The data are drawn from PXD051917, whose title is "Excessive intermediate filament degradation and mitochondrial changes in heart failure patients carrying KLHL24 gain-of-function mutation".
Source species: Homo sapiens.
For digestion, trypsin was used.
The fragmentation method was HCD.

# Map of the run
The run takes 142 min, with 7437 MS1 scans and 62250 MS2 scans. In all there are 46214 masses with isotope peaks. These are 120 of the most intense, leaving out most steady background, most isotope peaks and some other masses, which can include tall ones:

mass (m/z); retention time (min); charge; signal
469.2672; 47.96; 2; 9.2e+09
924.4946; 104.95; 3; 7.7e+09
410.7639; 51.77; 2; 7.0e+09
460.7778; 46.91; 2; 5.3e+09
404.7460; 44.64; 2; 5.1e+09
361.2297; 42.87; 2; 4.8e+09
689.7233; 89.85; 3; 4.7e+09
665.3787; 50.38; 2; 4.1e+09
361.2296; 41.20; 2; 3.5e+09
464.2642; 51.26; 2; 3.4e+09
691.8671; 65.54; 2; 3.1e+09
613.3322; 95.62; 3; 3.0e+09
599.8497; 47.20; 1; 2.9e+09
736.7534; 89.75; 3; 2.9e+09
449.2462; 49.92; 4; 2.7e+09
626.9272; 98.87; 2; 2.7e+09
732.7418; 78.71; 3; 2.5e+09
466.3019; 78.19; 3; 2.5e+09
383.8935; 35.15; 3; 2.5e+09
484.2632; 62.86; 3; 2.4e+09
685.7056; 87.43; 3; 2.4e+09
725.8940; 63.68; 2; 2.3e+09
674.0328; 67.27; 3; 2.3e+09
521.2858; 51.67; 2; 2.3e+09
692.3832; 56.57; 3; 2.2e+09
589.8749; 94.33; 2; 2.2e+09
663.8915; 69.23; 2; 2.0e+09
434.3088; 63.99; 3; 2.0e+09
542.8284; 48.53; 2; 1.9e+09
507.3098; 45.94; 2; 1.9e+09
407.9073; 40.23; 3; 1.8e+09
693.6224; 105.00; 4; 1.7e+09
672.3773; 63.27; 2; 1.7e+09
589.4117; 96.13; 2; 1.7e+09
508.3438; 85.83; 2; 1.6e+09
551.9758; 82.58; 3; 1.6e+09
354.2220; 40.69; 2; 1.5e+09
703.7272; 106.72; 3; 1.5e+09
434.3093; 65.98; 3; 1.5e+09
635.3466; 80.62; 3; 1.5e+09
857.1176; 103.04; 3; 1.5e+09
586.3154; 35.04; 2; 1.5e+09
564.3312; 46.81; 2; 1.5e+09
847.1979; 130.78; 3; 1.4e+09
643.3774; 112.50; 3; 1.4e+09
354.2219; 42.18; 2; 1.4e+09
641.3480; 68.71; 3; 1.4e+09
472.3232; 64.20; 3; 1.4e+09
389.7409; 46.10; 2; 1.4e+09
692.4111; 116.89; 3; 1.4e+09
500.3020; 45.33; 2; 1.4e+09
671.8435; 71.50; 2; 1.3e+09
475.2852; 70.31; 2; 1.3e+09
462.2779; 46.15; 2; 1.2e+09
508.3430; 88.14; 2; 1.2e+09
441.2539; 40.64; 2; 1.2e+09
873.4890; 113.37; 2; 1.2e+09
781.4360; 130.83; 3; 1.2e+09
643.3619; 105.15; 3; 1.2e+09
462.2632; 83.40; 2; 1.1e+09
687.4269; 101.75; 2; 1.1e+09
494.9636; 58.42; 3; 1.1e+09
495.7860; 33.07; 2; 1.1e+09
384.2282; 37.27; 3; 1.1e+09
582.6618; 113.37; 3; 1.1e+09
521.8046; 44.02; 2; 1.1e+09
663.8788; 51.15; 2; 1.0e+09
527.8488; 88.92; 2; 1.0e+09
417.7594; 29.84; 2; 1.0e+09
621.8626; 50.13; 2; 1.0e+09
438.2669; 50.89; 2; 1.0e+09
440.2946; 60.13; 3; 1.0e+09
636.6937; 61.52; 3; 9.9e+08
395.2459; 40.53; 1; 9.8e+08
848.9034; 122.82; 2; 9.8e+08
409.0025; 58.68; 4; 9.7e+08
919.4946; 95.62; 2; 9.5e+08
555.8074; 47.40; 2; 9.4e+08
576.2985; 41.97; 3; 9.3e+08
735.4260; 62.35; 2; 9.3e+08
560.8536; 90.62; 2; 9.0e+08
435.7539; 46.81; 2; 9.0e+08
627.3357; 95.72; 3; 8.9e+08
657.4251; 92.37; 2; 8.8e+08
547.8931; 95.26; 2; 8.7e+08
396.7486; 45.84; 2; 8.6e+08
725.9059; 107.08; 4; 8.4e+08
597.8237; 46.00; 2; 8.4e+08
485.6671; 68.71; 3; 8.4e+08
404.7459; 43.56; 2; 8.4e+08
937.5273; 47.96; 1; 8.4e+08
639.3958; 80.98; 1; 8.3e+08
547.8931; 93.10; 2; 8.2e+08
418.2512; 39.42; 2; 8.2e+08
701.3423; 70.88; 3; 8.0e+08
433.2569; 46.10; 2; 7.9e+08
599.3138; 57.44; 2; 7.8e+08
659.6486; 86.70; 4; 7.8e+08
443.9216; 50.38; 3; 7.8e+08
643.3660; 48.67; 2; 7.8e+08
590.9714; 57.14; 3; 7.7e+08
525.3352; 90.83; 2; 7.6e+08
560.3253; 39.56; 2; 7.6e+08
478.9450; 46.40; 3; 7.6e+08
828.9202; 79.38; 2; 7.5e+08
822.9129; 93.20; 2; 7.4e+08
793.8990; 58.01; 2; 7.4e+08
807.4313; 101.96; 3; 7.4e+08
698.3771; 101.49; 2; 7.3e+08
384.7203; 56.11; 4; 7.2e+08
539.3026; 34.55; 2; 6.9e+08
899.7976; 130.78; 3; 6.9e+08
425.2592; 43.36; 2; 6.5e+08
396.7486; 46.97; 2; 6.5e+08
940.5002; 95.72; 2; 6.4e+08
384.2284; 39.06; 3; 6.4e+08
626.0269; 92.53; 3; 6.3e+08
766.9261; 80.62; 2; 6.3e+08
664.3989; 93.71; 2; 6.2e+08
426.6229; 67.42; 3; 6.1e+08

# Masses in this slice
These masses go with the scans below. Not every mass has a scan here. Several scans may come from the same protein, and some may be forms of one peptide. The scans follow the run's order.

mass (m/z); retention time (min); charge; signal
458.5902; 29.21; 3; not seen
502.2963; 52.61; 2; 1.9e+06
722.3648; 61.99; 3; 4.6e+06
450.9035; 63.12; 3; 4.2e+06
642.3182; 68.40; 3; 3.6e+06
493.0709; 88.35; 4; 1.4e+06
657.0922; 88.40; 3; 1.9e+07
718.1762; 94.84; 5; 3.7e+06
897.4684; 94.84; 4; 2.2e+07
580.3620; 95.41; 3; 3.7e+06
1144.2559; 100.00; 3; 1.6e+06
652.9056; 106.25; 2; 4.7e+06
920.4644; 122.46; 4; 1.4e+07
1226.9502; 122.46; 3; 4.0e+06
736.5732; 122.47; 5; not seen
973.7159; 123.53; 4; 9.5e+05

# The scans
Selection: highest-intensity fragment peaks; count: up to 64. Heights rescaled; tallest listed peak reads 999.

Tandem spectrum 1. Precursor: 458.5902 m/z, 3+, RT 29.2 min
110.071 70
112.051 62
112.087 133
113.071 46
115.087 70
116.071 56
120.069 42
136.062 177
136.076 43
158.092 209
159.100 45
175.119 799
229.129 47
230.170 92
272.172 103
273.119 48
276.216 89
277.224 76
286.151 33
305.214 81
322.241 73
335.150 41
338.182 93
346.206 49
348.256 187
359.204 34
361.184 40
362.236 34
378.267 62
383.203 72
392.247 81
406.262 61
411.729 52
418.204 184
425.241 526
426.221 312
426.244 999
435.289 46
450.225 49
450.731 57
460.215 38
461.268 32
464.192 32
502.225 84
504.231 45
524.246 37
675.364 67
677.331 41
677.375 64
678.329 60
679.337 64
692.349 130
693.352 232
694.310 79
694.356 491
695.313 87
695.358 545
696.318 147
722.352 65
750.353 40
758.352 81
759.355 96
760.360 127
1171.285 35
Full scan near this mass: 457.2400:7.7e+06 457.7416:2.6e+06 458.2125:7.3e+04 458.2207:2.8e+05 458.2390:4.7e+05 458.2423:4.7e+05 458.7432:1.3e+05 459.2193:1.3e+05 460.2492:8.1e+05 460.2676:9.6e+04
Assignments: no ion series assigned
Leading candidate: not identified

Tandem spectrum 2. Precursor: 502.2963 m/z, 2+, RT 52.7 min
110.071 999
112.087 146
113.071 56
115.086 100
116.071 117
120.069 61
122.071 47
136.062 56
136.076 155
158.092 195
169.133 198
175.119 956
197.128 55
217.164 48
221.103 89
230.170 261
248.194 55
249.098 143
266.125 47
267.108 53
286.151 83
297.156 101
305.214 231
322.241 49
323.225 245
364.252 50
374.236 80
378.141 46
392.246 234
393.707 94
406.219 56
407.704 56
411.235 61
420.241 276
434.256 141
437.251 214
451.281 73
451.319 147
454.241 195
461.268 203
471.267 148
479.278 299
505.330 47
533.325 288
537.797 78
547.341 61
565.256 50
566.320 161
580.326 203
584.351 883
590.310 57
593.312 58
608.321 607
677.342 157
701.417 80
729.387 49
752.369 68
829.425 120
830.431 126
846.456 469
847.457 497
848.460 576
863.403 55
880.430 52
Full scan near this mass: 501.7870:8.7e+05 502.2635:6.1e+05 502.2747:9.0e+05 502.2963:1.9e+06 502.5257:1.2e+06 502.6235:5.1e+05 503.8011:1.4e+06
Assignments: no ion series assigned
Leading candidate: none found

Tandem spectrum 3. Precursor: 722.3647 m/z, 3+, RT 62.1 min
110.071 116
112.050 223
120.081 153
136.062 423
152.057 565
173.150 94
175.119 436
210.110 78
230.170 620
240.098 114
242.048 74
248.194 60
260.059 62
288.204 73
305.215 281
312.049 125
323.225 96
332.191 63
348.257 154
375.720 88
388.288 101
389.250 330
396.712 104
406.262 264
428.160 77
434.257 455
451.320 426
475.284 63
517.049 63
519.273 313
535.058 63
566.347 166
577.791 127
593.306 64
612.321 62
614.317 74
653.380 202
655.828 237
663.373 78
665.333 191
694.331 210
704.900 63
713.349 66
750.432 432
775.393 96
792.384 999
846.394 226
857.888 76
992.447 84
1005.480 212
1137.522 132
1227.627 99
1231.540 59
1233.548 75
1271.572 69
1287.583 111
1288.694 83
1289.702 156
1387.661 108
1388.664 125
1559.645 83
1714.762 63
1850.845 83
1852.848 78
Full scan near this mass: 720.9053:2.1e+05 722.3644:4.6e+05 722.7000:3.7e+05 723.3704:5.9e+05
Assignments: {"y1 +K[TMTpro]": 451.32, "y2 +D": 566.35, "y3 +S": 653.38, "y4 +P": 750.43, "y4^2+": 375.72, "b3 +[TMTpro]-SRD": 663.37, "b3^2+": 332.19, "b4^2+ +E": 396.71, "b7^2+ +FTN": 577.79, "b12": 1714.76, "b12^2+": 857.89, "b4-NH3": 775.39, "immonium F": 120.08, "whole tag": 305.22}
Leading candidate: [TMTpro]-SRDEFTNTC[Carbamidomethyl]PSDK[TMTpro] (99%)

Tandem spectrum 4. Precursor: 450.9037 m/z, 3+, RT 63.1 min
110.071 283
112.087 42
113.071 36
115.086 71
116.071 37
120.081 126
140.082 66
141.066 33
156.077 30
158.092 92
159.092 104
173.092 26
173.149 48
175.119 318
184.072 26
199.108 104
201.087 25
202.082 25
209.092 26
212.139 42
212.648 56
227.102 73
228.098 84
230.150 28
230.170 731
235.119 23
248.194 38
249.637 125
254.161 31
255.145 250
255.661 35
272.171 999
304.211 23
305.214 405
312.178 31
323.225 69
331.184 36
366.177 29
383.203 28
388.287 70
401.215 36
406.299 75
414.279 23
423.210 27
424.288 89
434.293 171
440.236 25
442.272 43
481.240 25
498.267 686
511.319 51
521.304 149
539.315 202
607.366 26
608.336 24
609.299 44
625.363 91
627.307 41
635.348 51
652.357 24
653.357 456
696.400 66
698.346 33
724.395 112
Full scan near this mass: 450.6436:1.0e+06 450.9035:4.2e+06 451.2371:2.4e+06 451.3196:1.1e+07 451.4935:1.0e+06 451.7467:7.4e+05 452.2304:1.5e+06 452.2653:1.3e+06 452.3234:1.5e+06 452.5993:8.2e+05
Assignments: {"y1 +R": 175.12, "y2 +P": 272.17, "y3 +E": 401.22, "y4 +P": 498.27, "y4^2+": 249.64, "y5 +E": 627.31, "y6 +A": 698.35, "b2 +[TMTpro]-FS": 539.32, "b3 +N": 653.36, "b4 +A": 724.40, "y1-NH3": 158.09, "y2-H2O": 254.16, "y2-NH3": 255.15, "y3-H2O": 383.20, "y4-NH3": 481.24, "y5-H2O": 609.30, "b2-H2O": 521.30, "b3-H2O": 635.35, "a1": 424.29, "a2": 511.32, "a3": 625.36, "a4": 696.40, "int. AE-CO": 173.09, "int. SN-H2O": 184.07, "int. EP-CO": 199.11, "int. AE": 201.09, "int. SN": 202.08, "int. EP-H2O": 209.09, "int. EP": 227.10, "immonium R-NH3": 112.09, "immonium F": 120.08, "whole tag": 305.21}
Leading candidate: [TMTpro]-FSNAEPEPR (99%)

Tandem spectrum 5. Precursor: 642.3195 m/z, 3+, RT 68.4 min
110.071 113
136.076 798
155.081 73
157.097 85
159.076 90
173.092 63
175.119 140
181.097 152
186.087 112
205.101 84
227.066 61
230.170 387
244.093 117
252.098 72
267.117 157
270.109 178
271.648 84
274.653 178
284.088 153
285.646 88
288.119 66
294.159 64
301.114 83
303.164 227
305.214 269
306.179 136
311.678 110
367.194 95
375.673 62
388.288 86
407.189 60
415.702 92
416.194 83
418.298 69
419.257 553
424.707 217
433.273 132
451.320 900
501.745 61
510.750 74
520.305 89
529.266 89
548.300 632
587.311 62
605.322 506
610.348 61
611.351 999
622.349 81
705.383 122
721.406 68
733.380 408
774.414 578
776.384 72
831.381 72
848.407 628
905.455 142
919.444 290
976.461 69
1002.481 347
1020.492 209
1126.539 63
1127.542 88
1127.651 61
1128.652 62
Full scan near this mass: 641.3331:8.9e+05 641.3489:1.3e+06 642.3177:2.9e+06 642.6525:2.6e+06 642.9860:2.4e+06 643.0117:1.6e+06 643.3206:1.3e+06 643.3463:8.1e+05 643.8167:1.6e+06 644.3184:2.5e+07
Assignments: {"y1 +K[TMTpro]": 451.32, "y2 +C[Carbamidomethyl]": 611.35, "y2^2+": 306.18, "y3 +Y": 774.41, "y4 +M": 905.46, "b1 +[TMTpro]-N": 419.26, "b2 +E": 548.30, "b3 +G": 605.32, "b4 +Q": 733.38, "b5 +D": 848.41, "b6 +A": 919.44, "b7 +T": 1020.49, "b3-H2O": 587.31, "b5-NH3": 831.38, "b7-H2O": 1002.48, "a2": 520.31, "a4": 705.38, "int. AT-H2O": 155.08, "int. AT": 173.09, "int. GQ": 186.09, "int. QD": 244.09, "int. DAT-H2O": 270.11, "int. DAT": 288.12, "int. GQD": 301.11, "immonium Y": 136.08, "whole tag": 305.21}
Leading candidate: [TMTpro]-NEGQDATMYC[Carbamidomethyl]K[TMTpro] (99%)

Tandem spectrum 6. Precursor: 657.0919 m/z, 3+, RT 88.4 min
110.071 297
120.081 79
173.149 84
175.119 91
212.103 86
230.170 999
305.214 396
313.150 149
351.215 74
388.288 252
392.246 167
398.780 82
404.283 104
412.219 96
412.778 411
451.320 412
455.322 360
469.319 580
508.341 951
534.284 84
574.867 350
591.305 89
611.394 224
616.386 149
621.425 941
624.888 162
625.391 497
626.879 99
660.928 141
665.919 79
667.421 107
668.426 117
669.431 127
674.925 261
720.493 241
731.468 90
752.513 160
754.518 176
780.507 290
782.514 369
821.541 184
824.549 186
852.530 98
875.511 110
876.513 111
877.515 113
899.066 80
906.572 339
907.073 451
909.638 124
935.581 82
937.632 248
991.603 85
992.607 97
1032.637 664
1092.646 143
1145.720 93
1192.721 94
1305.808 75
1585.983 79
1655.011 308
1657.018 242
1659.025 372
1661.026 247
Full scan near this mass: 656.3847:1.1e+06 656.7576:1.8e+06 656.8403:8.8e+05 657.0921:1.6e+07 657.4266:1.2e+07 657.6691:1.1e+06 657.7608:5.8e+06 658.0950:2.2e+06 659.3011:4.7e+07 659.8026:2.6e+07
Assignments: {"y1 +K[TMTpro]": 451.32, "y2 +G": 508.34, "y3 +L": 621.43, "y4 +V": 720.49, "y5 +T": 821.54, "y6 +N": 935.58, "y7 +P": 1032.64, "y8 +L": 1145.72, "b1 +[TMTpro]-S": 392.25, "b2 +K[TMTpro]": 824.55, "b2^2+": 412.78, "b3 +L": 937.63, "b3^2+": 469.32, "b5^2+ +PN": 574.87, "b6^2+ +T": 625.39, "b7^2+ +V": 674.93, "b8^2+ +L": 731.47, "y9-H2O^2+": 780.51, "b6-H2O^2+": 616.39, "b7-H2O^2+": 665.92, "a3": 909.64, "int. PN": 212.10, "int. PNT": 313.15, "int. PNTV": 412.22, "whole tag": 305.21}
Leading candidate: [TMTpro]-SK[TMTpro]LPNTVLGK[TMTpro] (99%)

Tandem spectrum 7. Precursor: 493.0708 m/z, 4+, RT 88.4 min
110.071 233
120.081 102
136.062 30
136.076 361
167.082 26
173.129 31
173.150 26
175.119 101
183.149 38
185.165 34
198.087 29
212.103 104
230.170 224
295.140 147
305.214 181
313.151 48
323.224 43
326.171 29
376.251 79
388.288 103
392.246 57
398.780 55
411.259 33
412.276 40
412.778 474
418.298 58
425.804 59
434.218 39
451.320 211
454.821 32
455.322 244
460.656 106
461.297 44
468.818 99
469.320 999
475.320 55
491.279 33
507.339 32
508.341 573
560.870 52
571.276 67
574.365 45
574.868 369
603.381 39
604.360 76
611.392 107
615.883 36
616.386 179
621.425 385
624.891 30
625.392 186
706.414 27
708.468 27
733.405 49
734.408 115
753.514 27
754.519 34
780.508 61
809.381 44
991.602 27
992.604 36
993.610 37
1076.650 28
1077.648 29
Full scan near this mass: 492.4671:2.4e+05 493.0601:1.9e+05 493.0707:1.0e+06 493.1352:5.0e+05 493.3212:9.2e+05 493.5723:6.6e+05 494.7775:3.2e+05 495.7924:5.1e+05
The same neutral mass as scan 6, at another charge and at about the same time. Shared peaks include that scan's b1, b2^2+, b3^2+, b5^2+, b6^2+, y1, y2 and y3.
Assignments: {"y1 +K[TMTpro]": 451.32, "y2 +G": 508.34, "y3 +L": 621.43, "b1 +[TMTpro]-S": 392.25, "b2^2+ +K[TMTpro]": 412.78, "b3^2+ +L": 469.32, "b5^2+ +PN": 574.87, "b6^2+ +T": 625.39, "y9-H2O^2+": 780.51, "b6-H2O^2+": 616.39, "int. PN": 212.10, "int. PNT-H2O": 295.14, "int. PNT": 313.15, "whole tag": 305.21}
Leading candidate: [TMTpro]-SK[TMTpro]LPNTVLGK[TMTpro] (99%)

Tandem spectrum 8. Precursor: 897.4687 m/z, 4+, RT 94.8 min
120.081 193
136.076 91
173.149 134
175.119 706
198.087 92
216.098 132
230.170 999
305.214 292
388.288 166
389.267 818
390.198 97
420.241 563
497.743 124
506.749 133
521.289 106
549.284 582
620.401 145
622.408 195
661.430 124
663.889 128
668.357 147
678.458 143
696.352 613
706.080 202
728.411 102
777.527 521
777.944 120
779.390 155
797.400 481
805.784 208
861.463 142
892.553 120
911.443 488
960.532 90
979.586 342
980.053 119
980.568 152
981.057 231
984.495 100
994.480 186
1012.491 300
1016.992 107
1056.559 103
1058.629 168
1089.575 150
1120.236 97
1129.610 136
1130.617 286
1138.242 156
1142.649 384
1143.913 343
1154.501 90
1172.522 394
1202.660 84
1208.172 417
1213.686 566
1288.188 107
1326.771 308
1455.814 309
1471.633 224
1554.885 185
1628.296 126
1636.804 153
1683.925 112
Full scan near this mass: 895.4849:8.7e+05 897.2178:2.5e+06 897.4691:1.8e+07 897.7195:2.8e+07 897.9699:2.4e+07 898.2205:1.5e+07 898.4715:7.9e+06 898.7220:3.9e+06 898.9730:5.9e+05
Assignments: {"y1 +R": 175.12, "y3 +AK[TMTpro]": 678.46, "y4 +V": 777.53, "y4^2+": 389.27, "y5 +D": 892.55, "y6 +S": 979.59, "y7 +Y": 1142.65, "y8 +A": 1213.69, "y9 +I": 1326.77, "y9^2+": 663.89, "y10 +E": 1455.81, "y10^2+": 728.41, "y11 +V": 1554.89, "y11^2+": 777.94, "y12 +E": 1683.93, "y13^3+ +K[TMTpro]": 706.08, "y16^2+ +PSD": 1208.17, "y16^3+": 805.78, "y17^2+ +C[Carbamidomethyl]": 1288.19, "b1 +[TMTpro]-D": 420.24, "b2 +E": 549.28, "b3 +F": 696.35, "b4 +T": 797.40, "b5 +N": 911.44, "b6 +T": 1012.49, "b7 +C[Carbamidomethyl]": 1172.52, "b10 +PSD": 1471.63, "b12^2+ +K[TMTpro]E": 1016.99, "b22^3+": 1138.24, "y3-NH3": 661.43, "b4-H2O": 779.39, "b6-H2O": 994.48, "b7-H2O": 1154.50, "a2": 521.29, "a3": 668.36, "a6": 984.50, "int. TN-H2O": 198.09, "int. TN": 216.10, "int. PSDK[TMTpro]E": 861.46, "int. PSDK[TMTpro]EV": 960.53, "immonium F": 120.08, "immonium Y": 136.08, "whole tag": 305.21}
Leading candidate: [TMTpro]-DEFTNTC[Carbamidomethyl]PSDK[TMTpro]EVEIAYSDVAK[TMTpro]R (99%)

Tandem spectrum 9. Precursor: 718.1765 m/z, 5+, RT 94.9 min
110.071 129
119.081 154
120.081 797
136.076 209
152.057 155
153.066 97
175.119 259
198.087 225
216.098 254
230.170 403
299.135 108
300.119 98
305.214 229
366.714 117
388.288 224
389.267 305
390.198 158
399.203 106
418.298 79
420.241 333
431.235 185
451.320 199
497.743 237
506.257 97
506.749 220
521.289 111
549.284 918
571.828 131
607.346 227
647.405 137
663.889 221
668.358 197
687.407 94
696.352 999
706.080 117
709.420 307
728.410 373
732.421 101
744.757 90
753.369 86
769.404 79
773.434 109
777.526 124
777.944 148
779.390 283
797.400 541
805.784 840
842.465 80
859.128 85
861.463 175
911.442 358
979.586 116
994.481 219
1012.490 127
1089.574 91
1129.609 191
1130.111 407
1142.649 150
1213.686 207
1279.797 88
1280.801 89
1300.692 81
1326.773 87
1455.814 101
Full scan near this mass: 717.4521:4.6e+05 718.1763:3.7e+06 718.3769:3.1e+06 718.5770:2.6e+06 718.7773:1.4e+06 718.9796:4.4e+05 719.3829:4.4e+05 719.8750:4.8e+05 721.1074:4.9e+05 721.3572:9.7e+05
The same neutral mass as scan 8, at another charge and at about the same time. The peaks in common include scan 8's y8, y9, y9^2+, y10, y10^2+, y11^2+, y13^3+ and y16^3+.
Assignments: {"y1 +R": 175.12, "y4 +VAK[TMTpro]": 777.53, "y4^2+": 389.27, "y6 +SD": 979.59, "y7 +Y": 1142.65, "y7^2+": 571.83, "y8 +A": 1213.69, "y8^2+": 607.35, "y9 +I": 1326.77, "y9^2+": 663.89, "y10 +E": 1455.81, "y10^2+": 728.41, "y11^2+ +V": 777.94, "y12^2+ +E": 842.47, "y13^3+ +K[TMTpro]": 706.08, "y15^3+ +SD": 773.43, "y16^3+ +P": 805.78, "y17^3+ +C[Carbamidomethyl]": 859.13, "b1 +[TMTpro]-D": 420.24, "b2 +E": 549.28, "b3 +F": 696.35, "b4 +T": 797.40, "b5 +N": 911.44, "b6 +T": 1012.49, "b4-H2O": 779.39, "b6-H2O": 994.48, "a2": 521.29, "a3": 668.36, "a4": 769.40, "int. TN-H2O": 198.09, "int. TN": 216.10, "int. PSD": 300.12, "int. PSDK[TMTpro]": 732.42, "int. PSDK[TMTpro]E": 861.46, "immonium F": 120.08, "immonium Y": 136.08, "whole tag": 305.21}
Leading candidate: [TMTpro]-DEFTNTC[Carbamidomethyl]PSDK[TMTpro]EVEIAYSDVAK[TMTpro]R (99%)

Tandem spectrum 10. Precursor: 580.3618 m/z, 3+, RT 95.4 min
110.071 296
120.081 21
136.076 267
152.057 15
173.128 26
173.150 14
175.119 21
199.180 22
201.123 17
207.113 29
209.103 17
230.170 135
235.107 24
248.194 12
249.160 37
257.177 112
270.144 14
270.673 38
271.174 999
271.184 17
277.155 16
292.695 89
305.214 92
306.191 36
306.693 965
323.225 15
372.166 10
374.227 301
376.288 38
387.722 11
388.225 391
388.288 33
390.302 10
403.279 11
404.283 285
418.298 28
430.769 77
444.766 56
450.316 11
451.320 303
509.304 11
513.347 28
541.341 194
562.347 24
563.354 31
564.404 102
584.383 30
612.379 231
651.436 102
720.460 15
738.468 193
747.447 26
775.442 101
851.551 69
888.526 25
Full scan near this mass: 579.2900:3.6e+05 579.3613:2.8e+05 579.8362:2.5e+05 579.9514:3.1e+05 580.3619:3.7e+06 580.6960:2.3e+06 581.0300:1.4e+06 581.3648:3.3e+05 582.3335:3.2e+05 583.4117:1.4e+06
Assignments: {"y1 +K[TMTpro]": 451.32, "y2 +L": 564.40, "y3 +S": 651.44, "y4 +S": 738.47, "y5 +I": 851.55, "b1 +[TMTpro]-V": 404.28, "b2 +H": 541.34, "b2^2+": 271.17, "b3 +A": 612.38, "b3^2+": 306.69, "b4 +Y": 775.44, "b4^2+": 388.23, "b5 +I": 888.53, "b5^2+": 444.77, "y4-H2O": 720.46, "a1": 376.29, "a2": 513.35, "a3": 584.38, "a4": 747.45, "int. IS-CO": 173.13, "int. IS": 201.12, "int. AY-CO": 207.11, "int. HA": 209.10, "int. AY": 235.11, "int. YI-CO": 249.16, "int. YI": 277.16, "int. HAY": 372.17, "immonium H": 110.07, "immonium Y": 136.08, "whole tag": 305.21}
Leading candidate: [TMTpro]-VHAYIISSLK[TMTpro] (99%)

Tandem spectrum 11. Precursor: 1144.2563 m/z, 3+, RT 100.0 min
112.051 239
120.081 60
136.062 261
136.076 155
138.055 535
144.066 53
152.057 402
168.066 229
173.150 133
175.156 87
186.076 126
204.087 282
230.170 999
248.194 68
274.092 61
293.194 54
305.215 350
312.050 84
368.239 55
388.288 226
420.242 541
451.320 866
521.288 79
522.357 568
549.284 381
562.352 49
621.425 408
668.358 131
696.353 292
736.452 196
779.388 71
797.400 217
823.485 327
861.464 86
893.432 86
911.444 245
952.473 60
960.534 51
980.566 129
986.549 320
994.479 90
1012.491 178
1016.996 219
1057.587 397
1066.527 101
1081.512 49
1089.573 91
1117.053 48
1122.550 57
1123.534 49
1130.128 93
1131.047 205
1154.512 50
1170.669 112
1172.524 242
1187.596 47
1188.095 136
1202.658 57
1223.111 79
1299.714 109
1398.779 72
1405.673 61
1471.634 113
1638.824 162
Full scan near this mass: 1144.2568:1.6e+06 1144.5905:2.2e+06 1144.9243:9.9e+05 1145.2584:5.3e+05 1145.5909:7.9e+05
Relative to scan 8, this peptide measures about 156.10 Da lighter. Recurring here: that scan's b2, b3, b4, b5, b6, b7, b10 and b12^2+. Shifted by that mass: scan 8's y3 to 522.36 (y2 here), y4 to 621.43 (y3 here), y5 to 736.45 (y4 here), y6 to 823.49 (y5 here), y7 to 986.55 (y6 here).
Assignments: {"y1 +K[TMTpro]": 451.32, "y2 +A": 522.36, "y3 +V": 621.43, "y4 +D": 736.45, "y5 +S": 823.49, "y6 +Y": 986.55, "y7 +A": 1057.59, "y8 +I": 1170.67, "y9 +E": 1299.71, "y10 +V": 1398.78, "y12^2+ +K[TMTpro]E": 980.57, "y15^2+ +PSD": 1130.13, "b1 +[TMTpro]-D": 420.24, "b2 +E": 549.28, "b3 +F": 696.35, "b4 +T": 797.40, "b5 +N": 911.44, "b6 +T": 1012.49, "b7 +C[Carbamidomethyl]": 1172.52, "b10 +PSD": 1471.63, "b11^2+ +K[TMTpro]": 952.47, "b12^2+ +E": 1017.00, "b13^2+ +V": 1066.53, "b14^2+ +E": 1131.05, "b15^2+ +I": 1187.60, "b16^2+ +A": 1223.11, "b19^2+ +YSD": 1405.67, "b4-H2O": 779.39, "b5-H2O": 893.43, "b6-H2O": 994.48, "b7-H2O": 1154.51, "a2": 521.29, "a3": 668.36, "int. K[TMTpro]E": 562.35, "int. PSDK[TMTpro]E": 861.46, "int. PSDK[TMTpro]EV": 960.53, "immonium F": 120.08, "immonium Y": 136.08, "whole tag": 305.22}
Leading candidate: [TMTpro]-DEFTNTC[Carbamidomethyl]PSDK[TMTpro]EVEIAYSDVAK[TMTpro] (99%)

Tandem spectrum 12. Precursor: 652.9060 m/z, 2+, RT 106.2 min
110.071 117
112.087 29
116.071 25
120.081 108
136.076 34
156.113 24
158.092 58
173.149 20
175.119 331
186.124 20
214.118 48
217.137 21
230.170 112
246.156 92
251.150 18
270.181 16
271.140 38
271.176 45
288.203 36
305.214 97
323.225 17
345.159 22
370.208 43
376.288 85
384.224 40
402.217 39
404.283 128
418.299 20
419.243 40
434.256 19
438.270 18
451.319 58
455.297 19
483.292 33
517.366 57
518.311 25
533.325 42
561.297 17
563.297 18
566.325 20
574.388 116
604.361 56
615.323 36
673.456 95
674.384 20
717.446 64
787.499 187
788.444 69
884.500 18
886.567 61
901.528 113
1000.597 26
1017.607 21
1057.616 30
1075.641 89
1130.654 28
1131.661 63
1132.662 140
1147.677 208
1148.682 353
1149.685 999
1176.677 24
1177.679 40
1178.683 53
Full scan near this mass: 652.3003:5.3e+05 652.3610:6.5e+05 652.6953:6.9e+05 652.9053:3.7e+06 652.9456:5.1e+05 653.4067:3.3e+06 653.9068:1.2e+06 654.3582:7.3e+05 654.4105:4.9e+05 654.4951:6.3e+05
Assignments: {"y1 +R": 175.12, "y2 +L": 288.20, "y3 +M": 419.24, "y4 +V": 518.31, "y7 +GVN": 788.44, "y8 +L": 901.53, "b1 +[TMTpro]-V": 404.28, "b2 +L": 517.37, "b3 +G": 574.39, "b4 +V": 673.46, "b5 +N": 787.50, "b6 +V": 886.57, "b7 +M": 1017.61, "y1-NH3": 158.09, "y2-NH3": 271.18, "y3-NH3": 402.22, "y5-NH3": 615.32, "y8-NH3": 884.50, "a1": 376.29, "int. LGV": 270.18, "int. GVN": 271.14, "int. NVM": 345.16, "int. GVNV": 370.21, "int. LGVN": 384.22, "immonium R-NH3": 112.09, "whole tag": 305.21}
Leading candidate: [TMTpro]-VLGVNVMLR (99%)

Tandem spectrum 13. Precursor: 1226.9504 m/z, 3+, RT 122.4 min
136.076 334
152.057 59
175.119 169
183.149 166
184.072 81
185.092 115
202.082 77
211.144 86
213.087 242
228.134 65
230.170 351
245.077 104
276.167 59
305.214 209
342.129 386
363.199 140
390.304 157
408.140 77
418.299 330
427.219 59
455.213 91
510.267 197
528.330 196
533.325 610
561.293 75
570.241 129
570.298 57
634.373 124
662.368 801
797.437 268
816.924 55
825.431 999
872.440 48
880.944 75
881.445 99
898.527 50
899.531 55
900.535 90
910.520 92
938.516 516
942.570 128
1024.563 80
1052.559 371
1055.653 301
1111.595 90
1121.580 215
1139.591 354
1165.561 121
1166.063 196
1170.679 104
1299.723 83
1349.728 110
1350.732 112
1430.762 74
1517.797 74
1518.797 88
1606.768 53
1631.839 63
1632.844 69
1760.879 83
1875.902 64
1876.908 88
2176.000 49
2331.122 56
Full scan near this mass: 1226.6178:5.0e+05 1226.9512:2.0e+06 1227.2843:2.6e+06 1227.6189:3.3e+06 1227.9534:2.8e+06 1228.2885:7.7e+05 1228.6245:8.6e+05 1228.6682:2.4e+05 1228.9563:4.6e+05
Assignments: {"y1 +R": 175.12, "y2 +T": 276.17, "y3 +S": 363.20, "y4 +F": 510.27, "y5 +K[TMTpro]": 942.57, "y6 +I": 1055.65, "y6^2+": 528.33, "y7 +D": 1170.68, "y8 +E": 1299.72, "y9 +M": 1430.76, "y10 +S": 1517.80, "y11 +N": 1631.84, "y12 +E": 1760.88, "y12^2+": 880.94, "y13 +D": 1875.90, "y17^2+": 1165.56, "b1 +[TMTpro]-L": 418.30, "b2 +D": 533.33, "b3 +E": 662.37, "b4 +Y": 825.43, "b5 +L": 938.52, "b6 +N": 1052.56, "b7 +S": 1139.59, "b9 +PL": 1349.73, "b7-H2O": 1121.58, "a1": 390.30, "a3": 634.37, "a4": 797.44, "a5": 910.52, "a6": 1024.56, "a7": 1111.60, "int. PL-CO": 183.15, "int. NS-H2O": 184.07, "int. SP": 185.09, "int. NS": 202.08, "int. PL": 211.14, "int. PD": 213.09, "int. LN": 228.13, "int. DE": 245.08, "int. PDE": 342.13, "int. DEY": 408.14, "int. LPDE": 455.21, "int. PDEID": 570.24, "immonium Y": 136.08, "whole tag": 305.21, "y12^2+ iso1": 881.45, "y17^2+ iso1": 1166.06, "b9 iso1": 1350.73, "y10 iso1": 1518.80, "y11 iso1": 1632.84, "y13 iso1": 1876.91}
Leading candidate: [TMTpro]-LDEYLNSPLPDEIDENSMEDIK[TMTpro]FSTR (99%)

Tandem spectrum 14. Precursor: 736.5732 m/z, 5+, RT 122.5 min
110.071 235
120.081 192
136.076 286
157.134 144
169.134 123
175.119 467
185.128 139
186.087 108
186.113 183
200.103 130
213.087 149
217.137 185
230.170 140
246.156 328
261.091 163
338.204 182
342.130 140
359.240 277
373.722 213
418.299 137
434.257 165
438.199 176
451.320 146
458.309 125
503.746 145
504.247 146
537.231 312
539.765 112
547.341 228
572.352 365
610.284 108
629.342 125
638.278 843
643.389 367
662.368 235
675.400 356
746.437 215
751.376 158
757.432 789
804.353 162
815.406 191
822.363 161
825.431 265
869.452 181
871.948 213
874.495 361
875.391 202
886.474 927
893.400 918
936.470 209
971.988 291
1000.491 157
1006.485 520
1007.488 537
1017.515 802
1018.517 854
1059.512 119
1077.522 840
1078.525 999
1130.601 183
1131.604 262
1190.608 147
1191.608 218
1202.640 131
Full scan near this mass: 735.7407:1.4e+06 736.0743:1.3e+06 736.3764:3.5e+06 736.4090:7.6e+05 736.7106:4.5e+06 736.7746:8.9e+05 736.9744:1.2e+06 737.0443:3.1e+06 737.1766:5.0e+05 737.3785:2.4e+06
The same neutral mass as scan 13, in a different charge state and at about the same time. The peaks in common include scan 13's b1, b3, b4 and y1.
Assignments: {"y1 +R": 175.12, "y15^2+": 1059.51, "b1 +[TMTpro]-L": 418.30, "b3 +DE": 662.37, "b4 +Y": 825.43, "immonium F": 120.08, "immonium Y": 136.08}
Leading candidate: [TMTpro]-LDEYLNSPLPDEIDENSMEDIK[TMTpro]FSTR (60%); alternatively anything else (40%)

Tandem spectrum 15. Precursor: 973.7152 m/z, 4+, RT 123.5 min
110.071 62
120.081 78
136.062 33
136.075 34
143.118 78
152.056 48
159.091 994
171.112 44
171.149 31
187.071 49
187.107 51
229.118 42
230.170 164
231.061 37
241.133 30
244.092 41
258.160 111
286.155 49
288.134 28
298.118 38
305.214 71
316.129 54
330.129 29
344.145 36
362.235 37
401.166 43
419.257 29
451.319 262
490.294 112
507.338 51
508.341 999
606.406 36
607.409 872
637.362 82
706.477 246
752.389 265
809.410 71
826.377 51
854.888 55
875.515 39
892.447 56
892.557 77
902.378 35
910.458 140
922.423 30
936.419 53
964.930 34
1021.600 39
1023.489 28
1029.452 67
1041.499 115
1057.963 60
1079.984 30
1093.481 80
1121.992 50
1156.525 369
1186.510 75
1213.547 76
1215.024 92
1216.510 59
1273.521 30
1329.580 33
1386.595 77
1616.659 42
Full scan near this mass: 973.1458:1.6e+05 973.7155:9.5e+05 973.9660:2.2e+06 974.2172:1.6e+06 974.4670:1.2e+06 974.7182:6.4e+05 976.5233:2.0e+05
Assignments: {"y1 +K[TMTpro]": 451.32, "y2 +G": 508.34, "y3 +V": 607.41, "y4 +V": 706.48, "y5 +W": 892.56, "y6 +E": 1021.60, "b1 +[TMTpro]-G": 362.24, "b2 +G": 419.26, "b3 +A": 490.29, "b4 +F": 637.36, "b5 +D": 752.39, "b6 +G": 809.41, "b7 +T": 910.46, "b8 +M": 1041.50, "b9 +N[Deamidated]": 1156.53, "b10 +G": 1213.55, "b14^2+": 826.38, "b15^2+ +G": 854.89, "b16^2+ +Y": 936.42, "b17^2+ +G": 964.93, "b18^2+ +E": 1029.45, "b19^2+ +G": 1057.96, "b20^2+ +A": 1093.48, "b21^2+ +G": 1121.99, "b22^2+ +E": 1186.51, "b23^2+ +G": 1215.02, "b26^2+ +IDD": 1386.60, "b7-H2O": 892.45, "b8-H2O": 1023.49, "int. GI-CO": 143.12, "int. GI": 171.11, "int. GE": 187.07, "int. ID": 229.12, "int. DD": 231.06, "int. GEG": 244.09, "int. WV-CO": 258.16, "int. WV": 286.16, "int. EW-CO": 288.13, "int. EW-H2O": 298.12, "int. EW": 316.13, "int. DDV": 330.13, "int. IDD": 344.15, "int. GIDD": 401.17, "immonium H": 110.07, "immonium F": 120.08, "immonium Y": 136.08, "immonium W": 159.09, "whole tag": 305.21}
Leading candidate: [TMTpro]-GGAFDGTMN[Deamidated]GPFGHGYGEGAGEGIDDVEWVVGK[TMTpro] (99%)

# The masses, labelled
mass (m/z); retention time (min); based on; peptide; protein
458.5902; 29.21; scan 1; unknown; -
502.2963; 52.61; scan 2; unknown; -
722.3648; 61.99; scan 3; [TMTpro]-SRDEFTNTC[Carbamidomethyl]PSDK[TMTpro]; CLIC4
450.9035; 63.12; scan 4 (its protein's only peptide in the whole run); [TMTpro]-FSNAEPEPR; SEPTIN8 (rests on one peptide)
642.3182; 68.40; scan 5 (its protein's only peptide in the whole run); [TMTpro]-NEGQDATMYC[Carbamidomethyl]K[TMTpro]; NPTN (rests on one peptide)
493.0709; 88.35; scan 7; [TMTpro]-SK[TMTpro]LPNTVLGK[TMTpro]; EHD1
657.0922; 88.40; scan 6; [TMTpro]-SK[TMTpro]LPNTVLGK[TMTpro]; EHD1
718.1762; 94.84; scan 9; [TMTpro]-DEFTNTC[Carbamidomethyl]PSDK[TMTpro]EVEIAYSDVAK[TMTpro]R; CLIC4
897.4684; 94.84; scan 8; [TMTpro]-DEFTNTC[Carbamidomethyl]PSDK[TMTpro]EVEIAYSDVAK[TMTpro]R; CLIC4
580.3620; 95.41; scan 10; [TMTpro]-VHAYIISSLK[TMTpro]; EHD1 (or a close relative)
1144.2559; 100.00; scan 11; [TMTpro]-DEFTNTC[Carbamidomethyl]PSDK[TMTpro]EVEIAYSDVAK[TMTpro]; CLIC4
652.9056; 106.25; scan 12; [TMTpro]-VLGVNVMLR; CRABP2
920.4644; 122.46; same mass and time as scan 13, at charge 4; [TMTpro]-LDEYLNSPLPDEIDENSMEDIK[TMTpro]FSTR; CLIC4
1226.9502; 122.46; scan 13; [TMTpro]-LDEYLNSPLPDEIDENSMEDIK[TMTpro]FSTR; CLIC4
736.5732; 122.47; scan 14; [TMTpro]-LDEYLNSPLPDEIDENSMEDIK[TMTpro]FSTR (uncertain); CLIC4, if the peptide is right
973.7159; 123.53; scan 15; [TMTpro]-GGAFDGTMN[Deamidated]GPFGHGYGEGAGEGIDDVEWVVGK[TMTpro]; EHD1

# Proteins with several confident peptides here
- Scans 3, 8, 9, 11 and 13: 4 peptides of Chloride intracellular channel protein 4 (CLIC4, Q9Y696). These scans cover residues 151-176 and 226-250 of its 253 residues. Scan 14 may belong here too.
- Scans 6, 7, 10 and 15: 3 peptides of EH domain-containing protein 1 (EHD1, Q9H4M9). These scans cover residues 306-315, 411-443 and 474-483 of its 534 residues. 1 of the peptides could also come from a close relative.